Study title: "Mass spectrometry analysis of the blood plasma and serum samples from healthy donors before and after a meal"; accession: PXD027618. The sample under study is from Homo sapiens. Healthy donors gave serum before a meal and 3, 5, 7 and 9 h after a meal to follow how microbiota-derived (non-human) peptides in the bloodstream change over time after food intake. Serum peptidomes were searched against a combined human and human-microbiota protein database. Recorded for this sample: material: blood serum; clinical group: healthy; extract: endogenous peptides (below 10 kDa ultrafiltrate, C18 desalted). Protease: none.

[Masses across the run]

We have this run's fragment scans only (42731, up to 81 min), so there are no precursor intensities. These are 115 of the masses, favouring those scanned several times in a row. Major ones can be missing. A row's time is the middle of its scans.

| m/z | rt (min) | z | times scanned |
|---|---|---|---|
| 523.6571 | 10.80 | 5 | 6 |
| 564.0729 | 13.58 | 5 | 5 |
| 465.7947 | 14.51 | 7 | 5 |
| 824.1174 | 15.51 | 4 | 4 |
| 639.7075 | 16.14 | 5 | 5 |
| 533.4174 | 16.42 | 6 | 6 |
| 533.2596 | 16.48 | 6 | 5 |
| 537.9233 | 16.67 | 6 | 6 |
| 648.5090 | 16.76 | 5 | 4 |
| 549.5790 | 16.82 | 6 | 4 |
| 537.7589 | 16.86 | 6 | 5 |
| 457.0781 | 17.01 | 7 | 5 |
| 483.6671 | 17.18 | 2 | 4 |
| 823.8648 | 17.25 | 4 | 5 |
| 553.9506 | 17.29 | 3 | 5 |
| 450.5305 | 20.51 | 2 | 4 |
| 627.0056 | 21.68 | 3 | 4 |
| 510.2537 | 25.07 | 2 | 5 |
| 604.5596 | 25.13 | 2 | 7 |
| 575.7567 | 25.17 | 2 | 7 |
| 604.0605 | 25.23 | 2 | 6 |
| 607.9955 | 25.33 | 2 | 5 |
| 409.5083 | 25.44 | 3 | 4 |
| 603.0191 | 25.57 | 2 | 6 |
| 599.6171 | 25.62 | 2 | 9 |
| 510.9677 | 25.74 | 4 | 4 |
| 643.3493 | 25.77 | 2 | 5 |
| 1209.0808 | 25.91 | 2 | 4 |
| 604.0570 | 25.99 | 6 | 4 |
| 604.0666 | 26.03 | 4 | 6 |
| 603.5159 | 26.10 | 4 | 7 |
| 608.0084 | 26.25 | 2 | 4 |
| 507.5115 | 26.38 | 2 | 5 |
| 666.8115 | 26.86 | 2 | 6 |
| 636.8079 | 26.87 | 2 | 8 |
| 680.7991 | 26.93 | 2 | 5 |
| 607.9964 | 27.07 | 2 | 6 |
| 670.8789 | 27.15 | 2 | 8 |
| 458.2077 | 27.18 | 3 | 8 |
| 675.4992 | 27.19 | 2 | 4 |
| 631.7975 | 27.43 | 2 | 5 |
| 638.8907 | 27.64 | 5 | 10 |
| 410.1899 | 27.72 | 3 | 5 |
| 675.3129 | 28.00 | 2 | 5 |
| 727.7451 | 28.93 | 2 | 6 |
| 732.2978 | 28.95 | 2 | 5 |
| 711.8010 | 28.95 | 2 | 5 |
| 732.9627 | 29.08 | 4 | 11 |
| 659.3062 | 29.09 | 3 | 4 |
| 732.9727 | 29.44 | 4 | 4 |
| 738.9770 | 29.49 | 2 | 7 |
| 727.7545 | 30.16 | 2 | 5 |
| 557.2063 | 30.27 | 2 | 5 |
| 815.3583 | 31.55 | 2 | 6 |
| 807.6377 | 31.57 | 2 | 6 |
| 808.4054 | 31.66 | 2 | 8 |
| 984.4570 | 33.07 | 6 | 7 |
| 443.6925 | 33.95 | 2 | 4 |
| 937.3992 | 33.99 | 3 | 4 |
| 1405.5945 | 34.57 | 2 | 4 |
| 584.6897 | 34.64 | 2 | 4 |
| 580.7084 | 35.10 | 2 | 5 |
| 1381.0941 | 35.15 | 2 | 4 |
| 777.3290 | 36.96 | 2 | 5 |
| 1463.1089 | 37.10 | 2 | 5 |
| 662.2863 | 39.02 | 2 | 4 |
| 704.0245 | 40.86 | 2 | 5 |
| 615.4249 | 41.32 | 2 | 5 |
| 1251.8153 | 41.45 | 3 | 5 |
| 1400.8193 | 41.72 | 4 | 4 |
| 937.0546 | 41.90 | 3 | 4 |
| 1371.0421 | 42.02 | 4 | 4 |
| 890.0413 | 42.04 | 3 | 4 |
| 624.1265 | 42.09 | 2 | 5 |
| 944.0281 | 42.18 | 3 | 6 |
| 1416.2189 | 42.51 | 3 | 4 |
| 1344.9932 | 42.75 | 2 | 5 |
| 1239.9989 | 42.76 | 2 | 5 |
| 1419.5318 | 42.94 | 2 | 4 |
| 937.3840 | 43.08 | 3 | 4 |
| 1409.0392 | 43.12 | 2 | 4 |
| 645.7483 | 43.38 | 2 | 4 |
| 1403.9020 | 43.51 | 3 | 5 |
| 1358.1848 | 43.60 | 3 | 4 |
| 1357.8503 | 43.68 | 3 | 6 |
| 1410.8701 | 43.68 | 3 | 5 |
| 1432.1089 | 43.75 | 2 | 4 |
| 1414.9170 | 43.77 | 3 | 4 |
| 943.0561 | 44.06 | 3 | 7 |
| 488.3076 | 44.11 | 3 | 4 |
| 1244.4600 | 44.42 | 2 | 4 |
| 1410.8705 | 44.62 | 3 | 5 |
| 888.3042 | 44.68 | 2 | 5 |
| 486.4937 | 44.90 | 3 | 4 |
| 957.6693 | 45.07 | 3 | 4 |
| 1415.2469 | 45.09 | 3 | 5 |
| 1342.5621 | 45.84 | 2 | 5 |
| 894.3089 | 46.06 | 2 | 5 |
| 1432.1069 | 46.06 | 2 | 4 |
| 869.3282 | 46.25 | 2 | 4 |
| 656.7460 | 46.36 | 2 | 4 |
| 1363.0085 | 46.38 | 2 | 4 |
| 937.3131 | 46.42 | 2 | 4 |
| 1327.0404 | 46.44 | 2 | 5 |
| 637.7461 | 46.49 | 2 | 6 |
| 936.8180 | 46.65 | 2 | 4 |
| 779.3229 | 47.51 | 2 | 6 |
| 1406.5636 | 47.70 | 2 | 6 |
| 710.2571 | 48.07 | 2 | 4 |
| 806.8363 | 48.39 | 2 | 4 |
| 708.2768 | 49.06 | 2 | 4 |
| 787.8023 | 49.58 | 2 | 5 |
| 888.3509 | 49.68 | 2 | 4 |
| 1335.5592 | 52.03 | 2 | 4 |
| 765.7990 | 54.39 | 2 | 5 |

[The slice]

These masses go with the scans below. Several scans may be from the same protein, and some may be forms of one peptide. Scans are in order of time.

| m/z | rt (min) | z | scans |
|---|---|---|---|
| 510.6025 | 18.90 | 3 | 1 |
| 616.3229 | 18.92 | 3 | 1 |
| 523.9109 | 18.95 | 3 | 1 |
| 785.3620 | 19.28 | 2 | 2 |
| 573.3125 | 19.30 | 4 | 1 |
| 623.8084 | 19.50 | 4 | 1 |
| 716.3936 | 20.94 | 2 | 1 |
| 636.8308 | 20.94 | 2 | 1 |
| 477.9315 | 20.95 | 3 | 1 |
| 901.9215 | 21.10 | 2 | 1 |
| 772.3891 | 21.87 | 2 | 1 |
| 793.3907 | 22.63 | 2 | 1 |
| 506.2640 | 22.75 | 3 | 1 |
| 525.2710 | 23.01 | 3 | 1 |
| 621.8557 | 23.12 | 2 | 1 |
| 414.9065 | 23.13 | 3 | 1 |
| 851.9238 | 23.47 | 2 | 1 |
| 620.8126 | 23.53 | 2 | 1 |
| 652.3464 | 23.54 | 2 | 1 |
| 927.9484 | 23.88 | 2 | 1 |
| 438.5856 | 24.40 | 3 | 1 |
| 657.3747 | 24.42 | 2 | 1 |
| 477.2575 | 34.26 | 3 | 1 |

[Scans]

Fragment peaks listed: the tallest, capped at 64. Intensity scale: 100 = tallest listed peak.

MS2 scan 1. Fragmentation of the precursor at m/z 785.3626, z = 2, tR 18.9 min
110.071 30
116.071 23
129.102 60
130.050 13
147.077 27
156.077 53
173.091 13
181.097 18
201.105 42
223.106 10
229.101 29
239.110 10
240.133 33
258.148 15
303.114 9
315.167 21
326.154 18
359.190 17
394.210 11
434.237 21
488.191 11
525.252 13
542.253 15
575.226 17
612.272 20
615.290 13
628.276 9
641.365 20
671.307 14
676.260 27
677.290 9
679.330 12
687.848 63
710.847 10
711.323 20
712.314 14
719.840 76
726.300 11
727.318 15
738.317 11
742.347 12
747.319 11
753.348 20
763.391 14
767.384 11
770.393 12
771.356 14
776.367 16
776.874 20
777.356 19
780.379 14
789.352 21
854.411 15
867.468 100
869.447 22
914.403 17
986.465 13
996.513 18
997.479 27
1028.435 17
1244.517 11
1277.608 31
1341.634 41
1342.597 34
Peak identities: 156.077 y1, 303.114 y2, 488.191 y4, 575.226 y5, 676.260 y6, 789.352 y7, 1341.634 y12, 671.307 y12^2, 719.840 y13^2, 229.101 b2, 326.154 b3, 525.252 b5, 612.272 y6-CH4SO, 771.356 y7-H2O, 1028.435 y9-NH3, 687.848 y13-CH4SO^2, 710.847 y13-H2O^2, 711.323 y13-NH3^2, 201.105 a2, 776.367 precursor-H2O^2, 359.190 ITSG internal, 394.210 PPAQ internal, 110.071 H immonium, 776.874 precursor-H2O^2+i
First choice: MPPAQQQITSGQM[Oxidation]H
Confidence in the match: almost certain, 99%
Also possible: n/a
Protein: Talin-1 (TLN1, Q9Y490)

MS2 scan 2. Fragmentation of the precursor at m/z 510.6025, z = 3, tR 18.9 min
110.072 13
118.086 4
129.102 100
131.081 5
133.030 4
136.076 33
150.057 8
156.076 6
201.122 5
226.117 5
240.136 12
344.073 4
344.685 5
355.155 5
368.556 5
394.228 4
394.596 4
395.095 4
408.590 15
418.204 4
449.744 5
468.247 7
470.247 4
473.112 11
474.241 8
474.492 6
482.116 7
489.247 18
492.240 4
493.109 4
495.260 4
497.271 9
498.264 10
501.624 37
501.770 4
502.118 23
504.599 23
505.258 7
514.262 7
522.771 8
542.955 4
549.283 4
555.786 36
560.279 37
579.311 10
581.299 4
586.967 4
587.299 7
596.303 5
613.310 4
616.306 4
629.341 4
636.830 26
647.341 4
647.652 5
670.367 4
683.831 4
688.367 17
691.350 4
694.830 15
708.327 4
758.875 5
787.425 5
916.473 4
Peak identities: 418.204 y4, 489.247 y5, 560.279 y6, 688.367 y7, 344.685 y7^2, 394.228 y8^2, 916.473 y9, 522.771 y10^2, 579.311 y11^2, 636.830 y12^2, 670.367 b12^2, 449.744 y9-H2O^2, 514.262 y10-NH3^2, 240.136 b2-H2O, 355.155 b3-H2O, 468.247 b4-H2O, 596.303 b5-H2O, 504.599 precursor-H2O^3
First choice: EKDLQEVKAAARDG
Confidence in the match: almost certain, 99%
Also possible: n/a
Protein: Talin-1 (TLN1, Q9Y490)

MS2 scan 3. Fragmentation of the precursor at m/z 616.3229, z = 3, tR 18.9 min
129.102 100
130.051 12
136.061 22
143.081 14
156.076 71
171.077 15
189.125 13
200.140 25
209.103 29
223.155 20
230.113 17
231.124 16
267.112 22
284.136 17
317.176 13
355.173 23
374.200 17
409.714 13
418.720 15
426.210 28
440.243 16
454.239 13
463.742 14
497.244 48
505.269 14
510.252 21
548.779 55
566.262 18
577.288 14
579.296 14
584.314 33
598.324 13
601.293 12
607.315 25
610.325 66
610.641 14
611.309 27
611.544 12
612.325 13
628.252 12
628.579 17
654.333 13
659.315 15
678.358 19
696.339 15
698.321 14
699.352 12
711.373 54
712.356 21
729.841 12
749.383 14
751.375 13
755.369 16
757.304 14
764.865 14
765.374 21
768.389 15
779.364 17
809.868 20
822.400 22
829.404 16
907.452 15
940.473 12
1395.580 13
Peak identities: 156.076 y1, 284.136 y2, 355.173 y3, 426.210 y4, 497.244 y5, 610.325 y6, 711.373 y7, 940.473 y9, 209.103 b2, 678.358 b7, 418.720 b9^2, 454.239 b10^2, 267.112 y2-NH3, 822.400 y8-NH3, 409.714 b9-H2O^2, 610.641 precursor-NH3^3, 230.113 AAS internal
First choice: HAAKQAAASATQTIAAAQH
Confidence in the match: almost certain, 99%
Also possible: n/a
Protein: Talin-1 (TLN1, Q9Y490)

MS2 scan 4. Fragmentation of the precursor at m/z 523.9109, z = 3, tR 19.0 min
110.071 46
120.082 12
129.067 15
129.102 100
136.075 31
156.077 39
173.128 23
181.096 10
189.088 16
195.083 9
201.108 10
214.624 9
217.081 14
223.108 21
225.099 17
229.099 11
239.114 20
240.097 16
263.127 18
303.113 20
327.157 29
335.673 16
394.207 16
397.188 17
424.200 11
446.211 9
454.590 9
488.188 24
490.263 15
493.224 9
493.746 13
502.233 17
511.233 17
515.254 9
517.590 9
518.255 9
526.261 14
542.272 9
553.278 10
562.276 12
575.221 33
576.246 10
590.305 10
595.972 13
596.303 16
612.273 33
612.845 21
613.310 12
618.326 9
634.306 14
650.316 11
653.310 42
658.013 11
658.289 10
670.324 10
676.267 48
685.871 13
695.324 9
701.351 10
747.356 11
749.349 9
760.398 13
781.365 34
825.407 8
The same neutral mass as scan 1, at another charge and at about the same time. The peaks in common include that scan's b2, y1, y2, y4, y5 and y6.
Peak identities: 156.077 y1, 303.113 y2, 488.188 y4, 575.221 y5, 676.267 y6, 229.099 b2, 397.188 b4, 653.310 b6, 781.365 b7, 239.114 y2-CH4SO, 612.273 y6-CH4SO, 201.108 a2, 394.207 PPAQ internal, 110.071 H immonium
First choice: MPPAQQQITSGQM[Oxidation]H
Confidence in the match: almost certain, 99%
Also possible: n/a
Protein: Talin-1 (TLN1, Q9Y490)

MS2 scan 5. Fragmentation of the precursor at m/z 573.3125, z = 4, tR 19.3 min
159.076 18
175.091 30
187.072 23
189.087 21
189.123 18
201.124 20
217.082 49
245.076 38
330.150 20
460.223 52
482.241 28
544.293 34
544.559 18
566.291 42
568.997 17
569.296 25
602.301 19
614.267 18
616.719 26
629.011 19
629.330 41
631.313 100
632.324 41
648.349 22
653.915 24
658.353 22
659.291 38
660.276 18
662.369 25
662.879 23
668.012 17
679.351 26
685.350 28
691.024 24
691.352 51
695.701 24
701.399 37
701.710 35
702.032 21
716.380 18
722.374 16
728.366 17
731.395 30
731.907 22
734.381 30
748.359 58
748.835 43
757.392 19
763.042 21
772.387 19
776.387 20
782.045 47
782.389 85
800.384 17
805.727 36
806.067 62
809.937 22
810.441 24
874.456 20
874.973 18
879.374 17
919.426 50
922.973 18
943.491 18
Peak identities: 189.123 y2, 159.076 b2, 631.313 b6, 728.366 b7, 922.973 b17^2, 658.353 b18^3, 648.349 b12-NH3^2
First choice: SARTTNPTAKRQFVQSAKEVA
Confidence in the match: about even, 60%
Also possible: n/a
Protein: Talin-1 (TLN1, Q9Y490), if the peptide is right

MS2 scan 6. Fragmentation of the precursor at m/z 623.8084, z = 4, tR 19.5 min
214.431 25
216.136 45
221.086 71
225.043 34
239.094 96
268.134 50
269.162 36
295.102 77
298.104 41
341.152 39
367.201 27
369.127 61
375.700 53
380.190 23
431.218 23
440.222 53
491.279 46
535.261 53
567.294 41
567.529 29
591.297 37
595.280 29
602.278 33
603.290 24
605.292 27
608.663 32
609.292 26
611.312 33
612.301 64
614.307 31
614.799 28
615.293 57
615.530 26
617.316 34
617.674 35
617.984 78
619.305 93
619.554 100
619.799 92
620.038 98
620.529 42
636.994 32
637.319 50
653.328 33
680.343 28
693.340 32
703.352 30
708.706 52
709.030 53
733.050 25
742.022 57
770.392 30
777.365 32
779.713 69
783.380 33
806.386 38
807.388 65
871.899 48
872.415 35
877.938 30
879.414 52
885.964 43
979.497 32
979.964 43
Peak identities: 269.162 y2, 535.261 y4, 268.134 y4^2, 375.700 y6^2, 440.222 y7^2, 636.994 y15^3, 708.706 y17^3, 567.294 y19^4, 298.104 b3, 807.388 b14^2, 979.497 b17^2, 653.328 b17^3, 742.022 b19^3, 779.713 b20^3, 380.190 y3-H2O, 431.218 y7-H2O^2, 611.312 b11-H2O^2, 619.305 precursor-H2O^4, 619.554 precursor-NH3^4, 619.799 precursor-NH3^4+i
First choice: [Gln->pyro-Glu]-QDAASKAWRKNKMDESKHEIH
Confidence in the match: highly likely, 90%
Also possible: n/a
Protein: Talin-1 (TLN1, Q9Y490)

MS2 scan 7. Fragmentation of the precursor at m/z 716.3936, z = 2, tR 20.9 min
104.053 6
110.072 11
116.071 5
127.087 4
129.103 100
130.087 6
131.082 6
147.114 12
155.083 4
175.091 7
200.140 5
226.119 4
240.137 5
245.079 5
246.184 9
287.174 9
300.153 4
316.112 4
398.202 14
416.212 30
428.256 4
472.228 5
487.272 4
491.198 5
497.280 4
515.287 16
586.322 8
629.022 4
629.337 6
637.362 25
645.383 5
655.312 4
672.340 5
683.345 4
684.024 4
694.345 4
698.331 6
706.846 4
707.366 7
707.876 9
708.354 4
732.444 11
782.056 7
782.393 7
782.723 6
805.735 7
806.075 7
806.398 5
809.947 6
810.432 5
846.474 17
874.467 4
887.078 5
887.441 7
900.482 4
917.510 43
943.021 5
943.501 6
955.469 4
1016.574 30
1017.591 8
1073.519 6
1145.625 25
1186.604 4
Peak identities: 147.114 y1, 246.184 y2, 645.383 y6, 846.474 y8, 917.510 y9, 1016.574 y10, 1145.625 y11, 637.362 y12^2, 287.174 b3, 416.212 b4, 515.287 b5, 586.322 b6, 1073.519 b11, 1186.604 b12, 129.103 y1-H2O, 130.087 y1-NH3, 900.482 y9-NH3, 398.202 b4-H2O, 497.280 b5-H2O, 683.345 b7-NH3, 131.082 a2, 707.876 precursor-NH3^2, 200.140 AK internal, 428.256 AKEV internal
First choice: SAKEVANSTANLVK
Confidence in the match: almost certain, 99%
Also possible: n/a
Protein: Talin-1 (TLN1, Q9Y490) (or a close relative)

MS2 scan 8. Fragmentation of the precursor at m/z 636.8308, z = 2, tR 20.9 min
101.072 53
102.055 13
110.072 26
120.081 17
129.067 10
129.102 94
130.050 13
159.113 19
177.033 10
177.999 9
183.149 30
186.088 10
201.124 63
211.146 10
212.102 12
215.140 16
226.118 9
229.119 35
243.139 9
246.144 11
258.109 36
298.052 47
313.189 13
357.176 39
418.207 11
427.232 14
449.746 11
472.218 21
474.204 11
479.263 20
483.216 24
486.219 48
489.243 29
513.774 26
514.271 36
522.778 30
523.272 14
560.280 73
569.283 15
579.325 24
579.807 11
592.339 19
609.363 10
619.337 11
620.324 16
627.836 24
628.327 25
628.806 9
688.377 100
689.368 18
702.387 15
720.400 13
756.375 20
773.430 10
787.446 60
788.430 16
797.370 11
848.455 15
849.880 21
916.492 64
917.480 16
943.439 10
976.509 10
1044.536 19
Relative to scan 2, this peptide measures about 257.14 Da lighter. Recurring here: that scan's y4, y5, y6, y7, y9, y10^2 and y11^2.
Peak identities: 418.207 y4, 489.243 y5, 560.280 y6, 688.377 y7, 787.446 y8, 916.492 y9, 1044.536 y10, 522.778 y10^2, 579.325 y11^2, 229.119 b2, 357.176 b3, 486.219 b4, 472.218 y5-NH3, 449.746 y9-H2O^2, 513.774 y10-H2O^2, 514.271 y10-NH3^2, 201.124 a2, 627.836 precursor-H2O^2, 628.327 precursor-NH3^2, 258.109 QE internal, 101.072 Q immonium, 102.055 E immonium
First choice: DLQEVKAAARDG
Confidence in the match: almost certain, 99%
Also possible: n/a
Protein: Talin-1 (TLN1, Q9Y490)

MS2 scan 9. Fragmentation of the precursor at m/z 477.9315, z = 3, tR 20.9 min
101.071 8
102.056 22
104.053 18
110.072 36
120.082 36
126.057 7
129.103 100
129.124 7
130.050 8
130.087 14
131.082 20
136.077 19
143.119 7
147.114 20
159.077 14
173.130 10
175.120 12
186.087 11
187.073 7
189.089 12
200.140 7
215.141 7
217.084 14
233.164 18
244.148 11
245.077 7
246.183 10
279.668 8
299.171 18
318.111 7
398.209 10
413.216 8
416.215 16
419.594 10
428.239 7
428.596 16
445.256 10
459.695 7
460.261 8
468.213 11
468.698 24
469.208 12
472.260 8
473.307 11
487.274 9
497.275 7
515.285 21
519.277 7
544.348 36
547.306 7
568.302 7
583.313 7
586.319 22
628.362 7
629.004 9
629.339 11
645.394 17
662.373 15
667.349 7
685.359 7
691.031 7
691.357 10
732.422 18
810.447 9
The same neutral mass as scan 7, at another charge and at about the same time. Shared peaks include that scan's b4, b5, b6, y1, y2 and y6.
Peak identities: 147.114 y1, 246.183 y2, 473.307 y4, 544.348 y5, 645.394 y6, 732.422 y7, 159.077 b2, 416.215 b4, 515.285 b5, 586.319 b6, 129.103 y1-H2O, 130.087 y1-NH3, 628.362 y6-NH3, 398.209 b4-H2O, 497.275 b5-H2O, 131.082 a2, 472.260 precursor-NH3^3, 299.171 ANL internal, 102.056 E immonium
First choice: SAKEVANSTANLVK
Confidence in the match: almost certain, 99%
Also possible: n/a
Protein: Talin-1 (TLN1, Q9Y490) (or a close relative)

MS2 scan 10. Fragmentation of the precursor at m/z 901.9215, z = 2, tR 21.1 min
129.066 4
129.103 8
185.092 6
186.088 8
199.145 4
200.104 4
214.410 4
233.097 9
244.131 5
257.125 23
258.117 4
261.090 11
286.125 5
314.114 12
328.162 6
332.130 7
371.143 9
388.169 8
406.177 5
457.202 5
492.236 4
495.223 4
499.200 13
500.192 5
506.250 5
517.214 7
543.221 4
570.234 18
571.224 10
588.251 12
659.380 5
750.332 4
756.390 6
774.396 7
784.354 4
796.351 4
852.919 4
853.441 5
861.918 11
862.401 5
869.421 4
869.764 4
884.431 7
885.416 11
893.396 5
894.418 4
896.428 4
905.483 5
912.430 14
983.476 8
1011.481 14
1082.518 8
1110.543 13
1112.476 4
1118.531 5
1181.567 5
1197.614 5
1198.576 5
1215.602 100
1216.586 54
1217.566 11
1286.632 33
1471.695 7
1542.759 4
Peak identities: 659.380 y6, 774.396 y7, 1118.531 y10, 1215.602 y11, 1286.632 y12, 1471.695 y14, 1542.759 y15, 261.090 b2, 332.130 b3, 517.214 b5, 588.251 b6, 750.332 b14^2, 756.390 y7-H2O, 1198.576 y11-NH3, 314.114 b3-H2O, 371.143 b4-H2O, 499.200 b5-H2O, 570.234 b6-H2O, 571.224 b6-NH3, 233.097 a2, 893.396 precursor-NH3^2, 129.066 AG internal, 185.092 PS internal, 186.088 GQ internal, 199.145 VV internal, 200.104 QA internal, 257.125 AGQ internal, 328.162 AGQA internal
First choice: EMAGQAPSQEDRAQVVS
Confidence in the match: almost certain, 99%
Also possible: n/a
Protein: Talin-1 (TLN1, Q9Y490)

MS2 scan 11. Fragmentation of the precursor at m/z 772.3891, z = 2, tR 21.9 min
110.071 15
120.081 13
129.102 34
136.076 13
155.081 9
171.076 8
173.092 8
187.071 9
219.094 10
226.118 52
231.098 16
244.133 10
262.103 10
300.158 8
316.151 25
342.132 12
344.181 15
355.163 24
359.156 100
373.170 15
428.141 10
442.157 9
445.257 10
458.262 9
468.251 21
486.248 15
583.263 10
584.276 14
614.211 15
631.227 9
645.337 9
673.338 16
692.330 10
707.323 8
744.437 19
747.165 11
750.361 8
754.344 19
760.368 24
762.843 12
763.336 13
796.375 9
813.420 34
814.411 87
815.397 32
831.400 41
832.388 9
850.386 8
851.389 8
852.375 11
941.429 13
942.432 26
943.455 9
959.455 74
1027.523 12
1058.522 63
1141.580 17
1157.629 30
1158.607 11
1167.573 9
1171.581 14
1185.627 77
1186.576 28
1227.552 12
Peak identities: 262.103 y2, 359.156 y3, 673.338 y6, 760.368 y7, 831.400 y8, 959.455 y9, 1058.522 y10, 244.133 b3, 373.170 b4, 486.248 b5, 1185.627 b12, 342.132 y3-NH3, 941.429 y9-H2O, 942.432 y9-NH3, 226.118 b3-H2O, 355.163 b4-H2O, 468.251 b5-H2O, 458.262 a5, 1157.629 a12, 155.081 AT-H2O internal, 173.092 AT internal, 231.098 TE internal, 344.181 TEL internal
First choice: AATELVQASRGTPQD
Confidence in the match: almost certain, 99%
Also possible: n/a
Protein: Talin-1 (TLN1, Q9Y490)

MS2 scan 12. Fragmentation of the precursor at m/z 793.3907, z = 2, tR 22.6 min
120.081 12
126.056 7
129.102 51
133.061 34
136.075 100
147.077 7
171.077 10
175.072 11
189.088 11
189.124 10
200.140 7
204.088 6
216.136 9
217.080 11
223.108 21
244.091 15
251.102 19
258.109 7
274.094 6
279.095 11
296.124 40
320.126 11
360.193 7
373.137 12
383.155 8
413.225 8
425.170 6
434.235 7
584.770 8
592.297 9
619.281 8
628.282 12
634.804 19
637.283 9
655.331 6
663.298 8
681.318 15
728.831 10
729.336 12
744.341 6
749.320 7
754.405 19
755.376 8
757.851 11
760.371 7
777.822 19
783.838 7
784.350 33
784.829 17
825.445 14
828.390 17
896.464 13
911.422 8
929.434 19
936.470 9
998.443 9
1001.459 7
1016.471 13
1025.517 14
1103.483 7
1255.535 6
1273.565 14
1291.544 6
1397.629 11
Peak identities: 189.124 y2, 217.080 b2, 655.331 b7, 754.405 b8, 825.445 b9, 413.225 b9^2, 896.464 b10, 1025.517 b11, 634.804 b13^2, 1397.629 b14, 189.088 a2
First choice: SEAKPAAVAAENEEIG
Confidence in the match: highly likely, 90%
Also possible: n/a
Protein: Talin-1 (TLN1, Q9Y490)

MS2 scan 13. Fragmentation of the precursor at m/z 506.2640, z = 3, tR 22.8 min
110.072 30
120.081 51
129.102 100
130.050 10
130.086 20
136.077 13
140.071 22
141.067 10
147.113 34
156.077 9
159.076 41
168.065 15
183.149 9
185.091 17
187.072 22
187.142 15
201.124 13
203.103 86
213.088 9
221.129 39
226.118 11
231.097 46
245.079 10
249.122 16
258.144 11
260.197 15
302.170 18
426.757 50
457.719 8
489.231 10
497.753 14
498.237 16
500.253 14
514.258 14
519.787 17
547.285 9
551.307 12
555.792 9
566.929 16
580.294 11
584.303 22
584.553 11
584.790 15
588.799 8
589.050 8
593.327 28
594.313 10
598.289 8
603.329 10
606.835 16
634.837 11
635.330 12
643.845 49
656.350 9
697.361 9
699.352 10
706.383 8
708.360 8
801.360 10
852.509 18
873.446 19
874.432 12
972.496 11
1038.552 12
Peak identities: 147.113 y1, 260.197 y2, 187.142 y3^2, 852.509 y7, 426.757 y7^2, 1038.552 y9, 519.787 y9^2, 593.327 y10^2, 643.845 y11^2, 708.360 y12^2, 231.097 b2, 129.102 y1-H2O, 130.086 y1-NH3, 634.837 y11-H2O^2, 635.330 y11-NH3^2, 699.352 y12-H2O^2, 213.088 b2-H2O, 203.103 a2, 500.253 precursor-H2O^3, 159.076 AD-CO internal, 187.072 AD internal, 221.129 TF-CO internal, 249.122 TF internal, 110.072 H immonium, 120.081 F immonium
First choice: TETFADHREGILK
Confidence in the match: almost certain, 99%
Also possible: n/a
Protein: Talin-1 (TLN1, Q9Y490)

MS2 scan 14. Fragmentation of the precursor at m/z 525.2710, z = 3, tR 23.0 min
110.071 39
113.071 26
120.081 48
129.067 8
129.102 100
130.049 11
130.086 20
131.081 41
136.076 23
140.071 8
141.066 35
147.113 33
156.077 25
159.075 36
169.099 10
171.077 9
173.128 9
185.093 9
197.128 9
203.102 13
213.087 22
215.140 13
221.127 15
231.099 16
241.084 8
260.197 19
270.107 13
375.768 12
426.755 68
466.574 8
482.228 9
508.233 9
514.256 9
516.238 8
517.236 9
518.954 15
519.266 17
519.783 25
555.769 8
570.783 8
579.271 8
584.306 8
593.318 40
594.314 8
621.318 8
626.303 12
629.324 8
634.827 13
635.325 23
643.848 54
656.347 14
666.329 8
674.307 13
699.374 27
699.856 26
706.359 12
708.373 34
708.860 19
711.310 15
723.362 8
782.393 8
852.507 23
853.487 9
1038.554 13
Relative to scan 13, the neutral mass is about 57.02 Da heavier. The peaks in common include that scan's y2, y7, y7^2, y9, y9^2, y10^2, y11^2 and y12^2.
Peak identities: 147.113 y1, 260.197 y2, 852.507 y7, 426.755 y7^2, 1038.554 y9, 519.783 y9^2, 593.318 y10^2, 643.848 y11^2, 708.373 y12^2, 159.075 b2, 508.233 b9^2, 129.102 y1-H2O, 130.086 y1-NH3, 584.306 y10-H2O^2, 635.325 y11-NH3^2, 699.374 y12-H2O^2, 699.856 y12-NH3^2, 141.066 b2-H2O, 270.107 b3-H2O, 131.081 a2, 519.266 precursor-H2O^3, 203.102 TE-CO internal, 213.087 TE-H2O internal, 231.099 TE internal, 110.071 H immonium, 120.081 F immonium
First choice: GTETFADHREGILK
Confidence in the match: almost certain, 99%
Also possible: n/a
Protein: Talin-1 (TLN1, Q9Y490)

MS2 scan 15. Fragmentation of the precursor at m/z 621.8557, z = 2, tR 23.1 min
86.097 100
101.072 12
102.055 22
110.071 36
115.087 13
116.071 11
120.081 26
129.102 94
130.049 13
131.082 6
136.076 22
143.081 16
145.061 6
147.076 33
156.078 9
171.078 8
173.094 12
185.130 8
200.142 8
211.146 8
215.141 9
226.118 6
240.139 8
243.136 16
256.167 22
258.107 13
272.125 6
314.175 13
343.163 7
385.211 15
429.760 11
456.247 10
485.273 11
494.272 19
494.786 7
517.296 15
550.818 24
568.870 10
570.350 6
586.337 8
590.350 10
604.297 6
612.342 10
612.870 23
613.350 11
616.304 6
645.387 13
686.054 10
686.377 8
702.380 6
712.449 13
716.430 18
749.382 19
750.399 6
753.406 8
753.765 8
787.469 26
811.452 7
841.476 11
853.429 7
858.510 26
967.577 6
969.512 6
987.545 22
Peak identities: 147.076 y1, 517.296 y4, 645.387 y5, 716.430 y6, 787.469 y7, 858.510 y8, 429.760 y8^2, 987.545 y9, 494.272 y9^2, 550.818 y10^2, 586.337 y11^2, 143.081 b2, 256.167 b3, 385.211 b4, 456.247 b5, 967.577 b10, 130.049 y1-NH3, 258.107 y2-H2O, 841.476 y8-NH3, 485.273 y9-H2O^2, 115.087 a2, 613.350 precursor-NH3^2, 215.141 IE-CO internal, 243.136 IE internal, 272.125 EAA internal, 343.163 EAAA internal, 86.097 L/I immonium, 101.072 Q immonium, 102.055 E immonium
First choice: AAIEAAAKKLEQ
Confidence in the match: almost certain, 99%
Also possible: n/a
Protein: Talin-1 (TLN1, Q9Y490)

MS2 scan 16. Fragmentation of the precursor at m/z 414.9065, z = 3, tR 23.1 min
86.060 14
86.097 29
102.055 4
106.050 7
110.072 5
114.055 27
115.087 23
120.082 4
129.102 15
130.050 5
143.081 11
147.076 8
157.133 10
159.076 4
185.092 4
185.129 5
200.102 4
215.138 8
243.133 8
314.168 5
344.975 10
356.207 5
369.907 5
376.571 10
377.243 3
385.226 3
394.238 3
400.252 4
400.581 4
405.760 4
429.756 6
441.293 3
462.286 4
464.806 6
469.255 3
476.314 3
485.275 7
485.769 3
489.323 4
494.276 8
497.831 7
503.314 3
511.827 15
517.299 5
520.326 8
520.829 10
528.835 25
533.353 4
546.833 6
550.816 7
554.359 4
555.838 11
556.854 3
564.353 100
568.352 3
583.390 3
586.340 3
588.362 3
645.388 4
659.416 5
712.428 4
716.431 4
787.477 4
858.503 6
The same neutral mass as scan 15, at another charge and at about the same time. Recurring here: scan 15's y5, y6, y7, y8, y8^2, y9^2, y10^2 and y11^2.
Peak identities: 147.076 y1, 517.299 y4, 645.388 y5, 716.431 y6, 787.477 y7, 394.238 y7^2, 858.503 y8, 429.756 y8^2, 494.276 y9^2, 550.816 y10^2, 586.340 y11^2, 143.081 b2, 130.050 y1-NH3, 385.226 y7-H2O^2, 485.275 y9-H2O^2, 485.769 y9-NH3^2, 115.087 a2, 86.097 L/I immonium, 102.055 E immonium
First choice: AAIEAAAKKLEQ
Confidence in the match: almost certain, 99%
Also possible: n/a
Protein: Talin-1 (TLN1, Q9Y490)

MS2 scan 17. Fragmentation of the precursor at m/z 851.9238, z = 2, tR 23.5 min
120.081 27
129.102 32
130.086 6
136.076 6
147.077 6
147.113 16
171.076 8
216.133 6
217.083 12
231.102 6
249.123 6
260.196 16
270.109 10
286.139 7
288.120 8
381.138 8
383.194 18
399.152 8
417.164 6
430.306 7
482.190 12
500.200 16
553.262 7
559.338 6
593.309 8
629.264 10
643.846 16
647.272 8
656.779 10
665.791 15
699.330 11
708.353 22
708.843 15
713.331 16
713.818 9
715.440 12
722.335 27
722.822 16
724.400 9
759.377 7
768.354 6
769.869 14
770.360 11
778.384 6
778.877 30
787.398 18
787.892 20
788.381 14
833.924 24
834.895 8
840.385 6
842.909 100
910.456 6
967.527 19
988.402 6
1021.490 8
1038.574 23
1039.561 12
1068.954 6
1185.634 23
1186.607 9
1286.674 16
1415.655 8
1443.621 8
Compared with scan 14, this peptide measures about 129.04 Da heavier. Shared peaks include scan 14's y1, y2, y9 and y11^2. Shifted by that mass: scan 14's b2 to 288.120 (b3 here).
Peak identities: 147.113 y1, 260.196 y2, 430.306 y4, 559.338 y5, 715.440 y6, 967.527 y8, 1038.574 y9, 1185.634 y10, 1286.674 y11, 643.846 y11^2, 787.398 y14^2, 288.120 b3, 417.164 b4, 988.402 b9, 665.791 b12^2, 1443.621 b13, 722.335 b13^2, 778.877 b14^2, 129.102 y1-H2O, 130.086 y1-NH3, 778.384 y14-H2O^2, 270.109 b3-H2O, 399.152 b4-H2O, 500.200 b5-H2O, 647.272 b6-H2O, 656.779 b12-H2O^2, 713.331 b13-H2O^2, 713.818 b13-NH3^2, 769.869 b14-H2O^2, 770.360 b14-NH3^2, 1415.655 a13, 842.909 precursor-H2O^2, 249.123 TF internal, 120.081 F immonium
First choice: EGTETFADHREGILK
Confidence in the match: almost certain, 99%
Also possible: n/a
Protein: Talin-1 (TLN1, Q9Y490)

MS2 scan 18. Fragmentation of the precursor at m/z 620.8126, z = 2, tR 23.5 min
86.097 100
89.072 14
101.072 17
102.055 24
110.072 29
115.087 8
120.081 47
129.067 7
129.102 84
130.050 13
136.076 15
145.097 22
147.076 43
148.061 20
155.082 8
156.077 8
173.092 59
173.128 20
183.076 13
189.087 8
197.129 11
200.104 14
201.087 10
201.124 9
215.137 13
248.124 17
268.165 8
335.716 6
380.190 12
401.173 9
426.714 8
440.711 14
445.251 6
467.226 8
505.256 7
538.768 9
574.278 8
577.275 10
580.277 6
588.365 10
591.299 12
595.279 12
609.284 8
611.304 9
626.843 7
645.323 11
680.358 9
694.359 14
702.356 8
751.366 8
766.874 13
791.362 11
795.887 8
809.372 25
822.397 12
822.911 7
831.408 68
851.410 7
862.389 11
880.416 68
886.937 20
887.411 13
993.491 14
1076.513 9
Peak identities: 147.076 y2, 248.124 y3, 380.190 b3, 467.226 b4, 595.279 b5, 694.359 b6, 809.372 b7, 880.416 b8, 440.711 b8^2, 993.491 b9, 129.067 y2-H2O, 577.275 b5-H2O, 791.362 b7-H2O, 862.389 b8-H2O, 538.768 b10-H2O^2, 102.055 a1, 215.137 a2, 86.097 L/I immonium, 101.072 Q immonium, 110.072 H immonium
First choice: EIHSQVDAITAG
Confidence in the match: almost certain, 99%
Also possible: n/a
Protein: Talin-1 (TLN1, Q9Y490) (or a close relative)

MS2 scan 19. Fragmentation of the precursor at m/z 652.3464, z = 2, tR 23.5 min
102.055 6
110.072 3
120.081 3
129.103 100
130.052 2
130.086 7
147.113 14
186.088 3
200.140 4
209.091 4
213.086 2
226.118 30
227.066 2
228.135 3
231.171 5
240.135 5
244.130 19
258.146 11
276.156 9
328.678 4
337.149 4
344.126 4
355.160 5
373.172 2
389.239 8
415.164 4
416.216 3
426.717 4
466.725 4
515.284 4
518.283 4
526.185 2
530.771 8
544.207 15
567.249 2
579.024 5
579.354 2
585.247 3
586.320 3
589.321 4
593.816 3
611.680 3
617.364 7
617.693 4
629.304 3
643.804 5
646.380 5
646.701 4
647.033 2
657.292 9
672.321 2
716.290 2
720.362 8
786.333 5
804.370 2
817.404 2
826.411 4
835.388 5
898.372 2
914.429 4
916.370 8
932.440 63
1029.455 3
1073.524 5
Against scan 7, this peptide measures about 128.09 Da lighter. Recurring here: that scan's b4, b5, b6 and b11.
Peak identities: 231.171 y2, 416.216 b4, 515.284 b5, 586.320 b6, 1073.524 b11, 102.055 E immonium
First choice: SAKEVANSTANLV
Confidence in the match: highly likely, 90%
Also possible: n/a
Protein: Talin-1 (TLN1, Q9Y490) (or a close relative)

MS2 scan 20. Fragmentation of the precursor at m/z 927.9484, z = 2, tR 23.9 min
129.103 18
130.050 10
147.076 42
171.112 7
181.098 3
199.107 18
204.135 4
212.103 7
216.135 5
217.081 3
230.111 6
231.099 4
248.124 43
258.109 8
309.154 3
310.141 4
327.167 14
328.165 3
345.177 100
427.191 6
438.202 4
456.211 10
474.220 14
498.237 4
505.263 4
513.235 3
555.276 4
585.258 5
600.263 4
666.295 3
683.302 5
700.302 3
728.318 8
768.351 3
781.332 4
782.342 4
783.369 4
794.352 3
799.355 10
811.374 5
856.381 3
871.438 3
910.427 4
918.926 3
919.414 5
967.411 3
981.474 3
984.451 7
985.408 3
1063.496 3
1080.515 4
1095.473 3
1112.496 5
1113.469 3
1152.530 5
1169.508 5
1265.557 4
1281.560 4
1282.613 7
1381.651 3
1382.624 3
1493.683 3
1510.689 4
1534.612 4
Peak identities: 147.076 y1, 248.124 y2, 345.177 y3, 474.220 y4, 871.438 y8, 513.235 b5, 600.263 b6, 728.318 b7, 799.355 b8, 856.381 b9, 984.451 b10, 1112.496 b11, 1169.508 b12, 1282.613 b13, 1381.651 b14, 1510.689 b15, 130.050 y1-NH3, 230.111 y2-H2O, 231.099 y2-NH3, 327.167 y3-H2O, 456.211 y4-H2O, 555.276 y5-H2O, 781.332 b8-H2O, 782.342 b8-NH3, 967.411 b10-NH3, 1095.473 b11-NH3, 1265.557 b13-NH3, 1493.683 b15-NH3, 918.926 precursor-H2O^2, 919.414 precursor-NH3^2, 171.112 GL internal, 181.098 PT-H2O internal, 199.107 PT internal, 212.103 PN internal, 427.191 PNSQ internal
First choice: VSDPNSQAGQQGLVEPTQ
Confidence in the match: almost certain, 99%
Also possible: n/a
Protein: Talin-1 (TLN1, Q9Y490)

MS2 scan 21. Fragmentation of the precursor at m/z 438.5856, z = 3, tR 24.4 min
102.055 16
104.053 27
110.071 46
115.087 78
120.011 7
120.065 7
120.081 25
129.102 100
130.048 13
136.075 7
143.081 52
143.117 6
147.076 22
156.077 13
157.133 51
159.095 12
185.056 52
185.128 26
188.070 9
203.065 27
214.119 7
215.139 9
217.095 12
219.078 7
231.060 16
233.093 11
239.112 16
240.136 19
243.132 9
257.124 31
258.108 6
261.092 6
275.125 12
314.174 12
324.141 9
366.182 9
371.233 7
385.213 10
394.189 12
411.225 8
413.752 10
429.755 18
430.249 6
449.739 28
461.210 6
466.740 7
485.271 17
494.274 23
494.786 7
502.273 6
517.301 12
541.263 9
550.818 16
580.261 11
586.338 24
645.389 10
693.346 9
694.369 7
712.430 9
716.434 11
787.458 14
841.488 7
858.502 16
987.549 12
Relative to scan 16, this peptide measures about 71.04 Da heavier. Shared peaks include that scan's y5, y6, y7, y8, y8^2, y9^2, y10^2 and y11^2.
Peak identities: 147.076 y1, 517.301 y4, 645.389 y5, 716.434 y6, 787.458 y7, 858.502 y8, 429.755 y8^2, 987.549 y9, 494.274 y9^2, 550.818 y10^2, 586.338 y11^2, 143.081 b2, 214.119 b3, 130.048 y1-NH3, 258.108 y2-H2O, 841.488 y8-NH3, 485.271 y9-H2O^2, 115.087 a2, 102.055 E immonium
First choice: AAAIEAAAKKLEQ
Confidence in the match: almost certain, 99%
Also possible: n/a
Protein: Talin-1 (TLN1, Q9Y490)

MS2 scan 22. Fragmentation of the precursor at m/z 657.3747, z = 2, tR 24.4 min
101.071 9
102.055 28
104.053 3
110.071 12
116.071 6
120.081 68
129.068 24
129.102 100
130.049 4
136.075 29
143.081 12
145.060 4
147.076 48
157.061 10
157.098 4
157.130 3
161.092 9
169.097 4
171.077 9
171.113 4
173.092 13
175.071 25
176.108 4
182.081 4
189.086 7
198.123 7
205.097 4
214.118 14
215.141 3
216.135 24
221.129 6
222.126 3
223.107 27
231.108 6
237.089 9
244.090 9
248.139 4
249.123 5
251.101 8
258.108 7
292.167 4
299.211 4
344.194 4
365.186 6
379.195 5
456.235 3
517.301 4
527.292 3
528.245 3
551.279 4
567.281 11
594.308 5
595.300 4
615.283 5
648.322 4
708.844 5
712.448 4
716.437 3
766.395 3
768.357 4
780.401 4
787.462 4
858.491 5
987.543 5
Same neutral mass as scan 21, in a different charge state and at about the same time. Recurring here: that scan's b2, b3, y1, y4, y6, y7, y8 and y9.
Peak identities: 147.076 y1, 517.301 y4, 716.437 y6, 787.462 y7, 858.491 y8, 987.543 y9, 143.081 b2, 214.118 b3, 527.292 b6, 130.049 y1-NH3, 258.108 y2-H2O, 101.071 Q immonium, 102.055 E immonium
First choice: AAAIEAAAKKLEQ
Confidence in the match: almost certain, 99%
Also possible: n/a
Protein: Talin-1 (TLN1, Q9Y490)

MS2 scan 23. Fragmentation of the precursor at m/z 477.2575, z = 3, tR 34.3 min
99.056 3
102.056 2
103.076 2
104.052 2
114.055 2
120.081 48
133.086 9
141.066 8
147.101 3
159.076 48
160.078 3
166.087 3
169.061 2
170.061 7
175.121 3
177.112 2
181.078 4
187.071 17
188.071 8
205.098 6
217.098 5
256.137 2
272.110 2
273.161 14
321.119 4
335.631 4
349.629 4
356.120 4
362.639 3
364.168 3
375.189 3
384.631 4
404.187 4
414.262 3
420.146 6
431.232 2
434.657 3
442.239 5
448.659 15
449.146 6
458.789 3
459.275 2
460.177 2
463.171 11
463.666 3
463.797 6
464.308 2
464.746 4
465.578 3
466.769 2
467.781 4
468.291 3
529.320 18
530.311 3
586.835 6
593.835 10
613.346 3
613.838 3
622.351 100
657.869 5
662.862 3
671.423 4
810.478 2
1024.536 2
Peak identities: 671.423 y6, 414.262 y7^2, 463.797 y8^2, 529.320 y9^2, 593.835 y10^2, 622.351 y11^2, 657.869 y12^2, 187.071 b2, 613.346 y11-H2O^2, 613.838 y11-NH3^2, 169.061 b2-H2O, 159.076 a2, 102.056 E immonium, 104.052 M immonium, 160.078 a2+i
First choice: DAGEMVRQARILA
Confidence in the match: almost certain, 99%
Also possible: n/a
Protein: Talin-1 (TLN1, Q9Y490)

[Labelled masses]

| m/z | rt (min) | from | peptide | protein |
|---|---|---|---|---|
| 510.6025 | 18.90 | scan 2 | EKDLQEVKAAARDG | TLN1 |
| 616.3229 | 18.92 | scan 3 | HAAKQAAASATQTIAAAQH | TLN1 |
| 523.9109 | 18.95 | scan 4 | MPPAQQQITSGQM[Oxidation]H | TLN1 |
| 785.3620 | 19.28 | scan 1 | MPPAQQQITSGQM[Oxidation]H | TLN1 |
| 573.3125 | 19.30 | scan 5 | SARTTNPTAKRQFVQSAKEVA (uncertain) | TLN1, if the peptide is right |
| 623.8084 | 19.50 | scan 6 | [Gln->pyro-Glu]-QDAASKAWRKNKMDESKHEIH | TLN1 |
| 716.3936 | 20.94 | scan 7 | SAKEVANSTANLVK | TLN1 (or a close relative) |
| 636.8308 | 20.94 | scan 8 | DLQEVKAAARDG | TLN1 |
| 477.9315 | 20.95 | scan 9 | SAKEVANSTANLVK | TLN1 (or a close relative) |
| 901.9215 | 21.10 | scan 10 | EMAGQAPSQEDRAQVVS | TLN1 |
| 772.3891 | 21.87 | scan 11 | AATELVQASRGTPQD | TLN1 |
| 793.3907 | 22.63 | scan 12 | SEAKPAAVAAENEEIG | TLN1 |
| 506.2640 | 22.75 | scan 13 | TETFADHREGILK | TLN1 |
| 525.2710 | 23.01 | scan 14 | GTETFADHREGILK | TLN1 |
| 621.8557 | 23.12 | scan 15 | AAIEAAAKKLEQ | TLN1 |
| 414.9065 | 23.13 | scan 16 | AAIEAAAKKLEQ | TLN1 |
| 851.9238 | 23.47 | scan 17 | EGTETFADHREGILK | TLN1 |
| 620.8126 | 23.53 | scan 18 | EIHSQVDAITAG | TLN1 (or a close relative) |
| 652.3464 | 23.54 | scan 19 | SAKEVANSTANLV | TLN1 (or a close relative) |
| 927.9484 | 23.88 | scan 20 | VSDPNSQAGQQGLVEPTQ | TLN1 |
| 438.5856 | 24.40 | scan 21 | AAAIEAAAKKLEQ | TLN1 |
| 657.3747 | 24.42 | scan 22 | AAAIEAAAKKLEQ | TLN1 |
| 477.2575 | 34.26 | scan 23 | DAGEMVRQARILA | TLN1 |

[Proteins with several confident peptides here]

- Scans 1, 2, 3, 4, 6, 7, 8, 9, 10, 11, 12, 13, 14, 15, 16, 17, 18, 19, 20, 21, 22 and 23: 18 peptides of Talin-1 (TLN1, Q9Y490). These scans cover residues 468-481, 524-553, 818-830, 919-937, 1061-1074, 1252-1266, 1287-1303, 1449-1466, 1528-1541, 1898-1913, 2007-2021 and 2313-2325 of its 2541 residues. 3 of the peptides could also come from a close relative. Scan 5 may belong here too.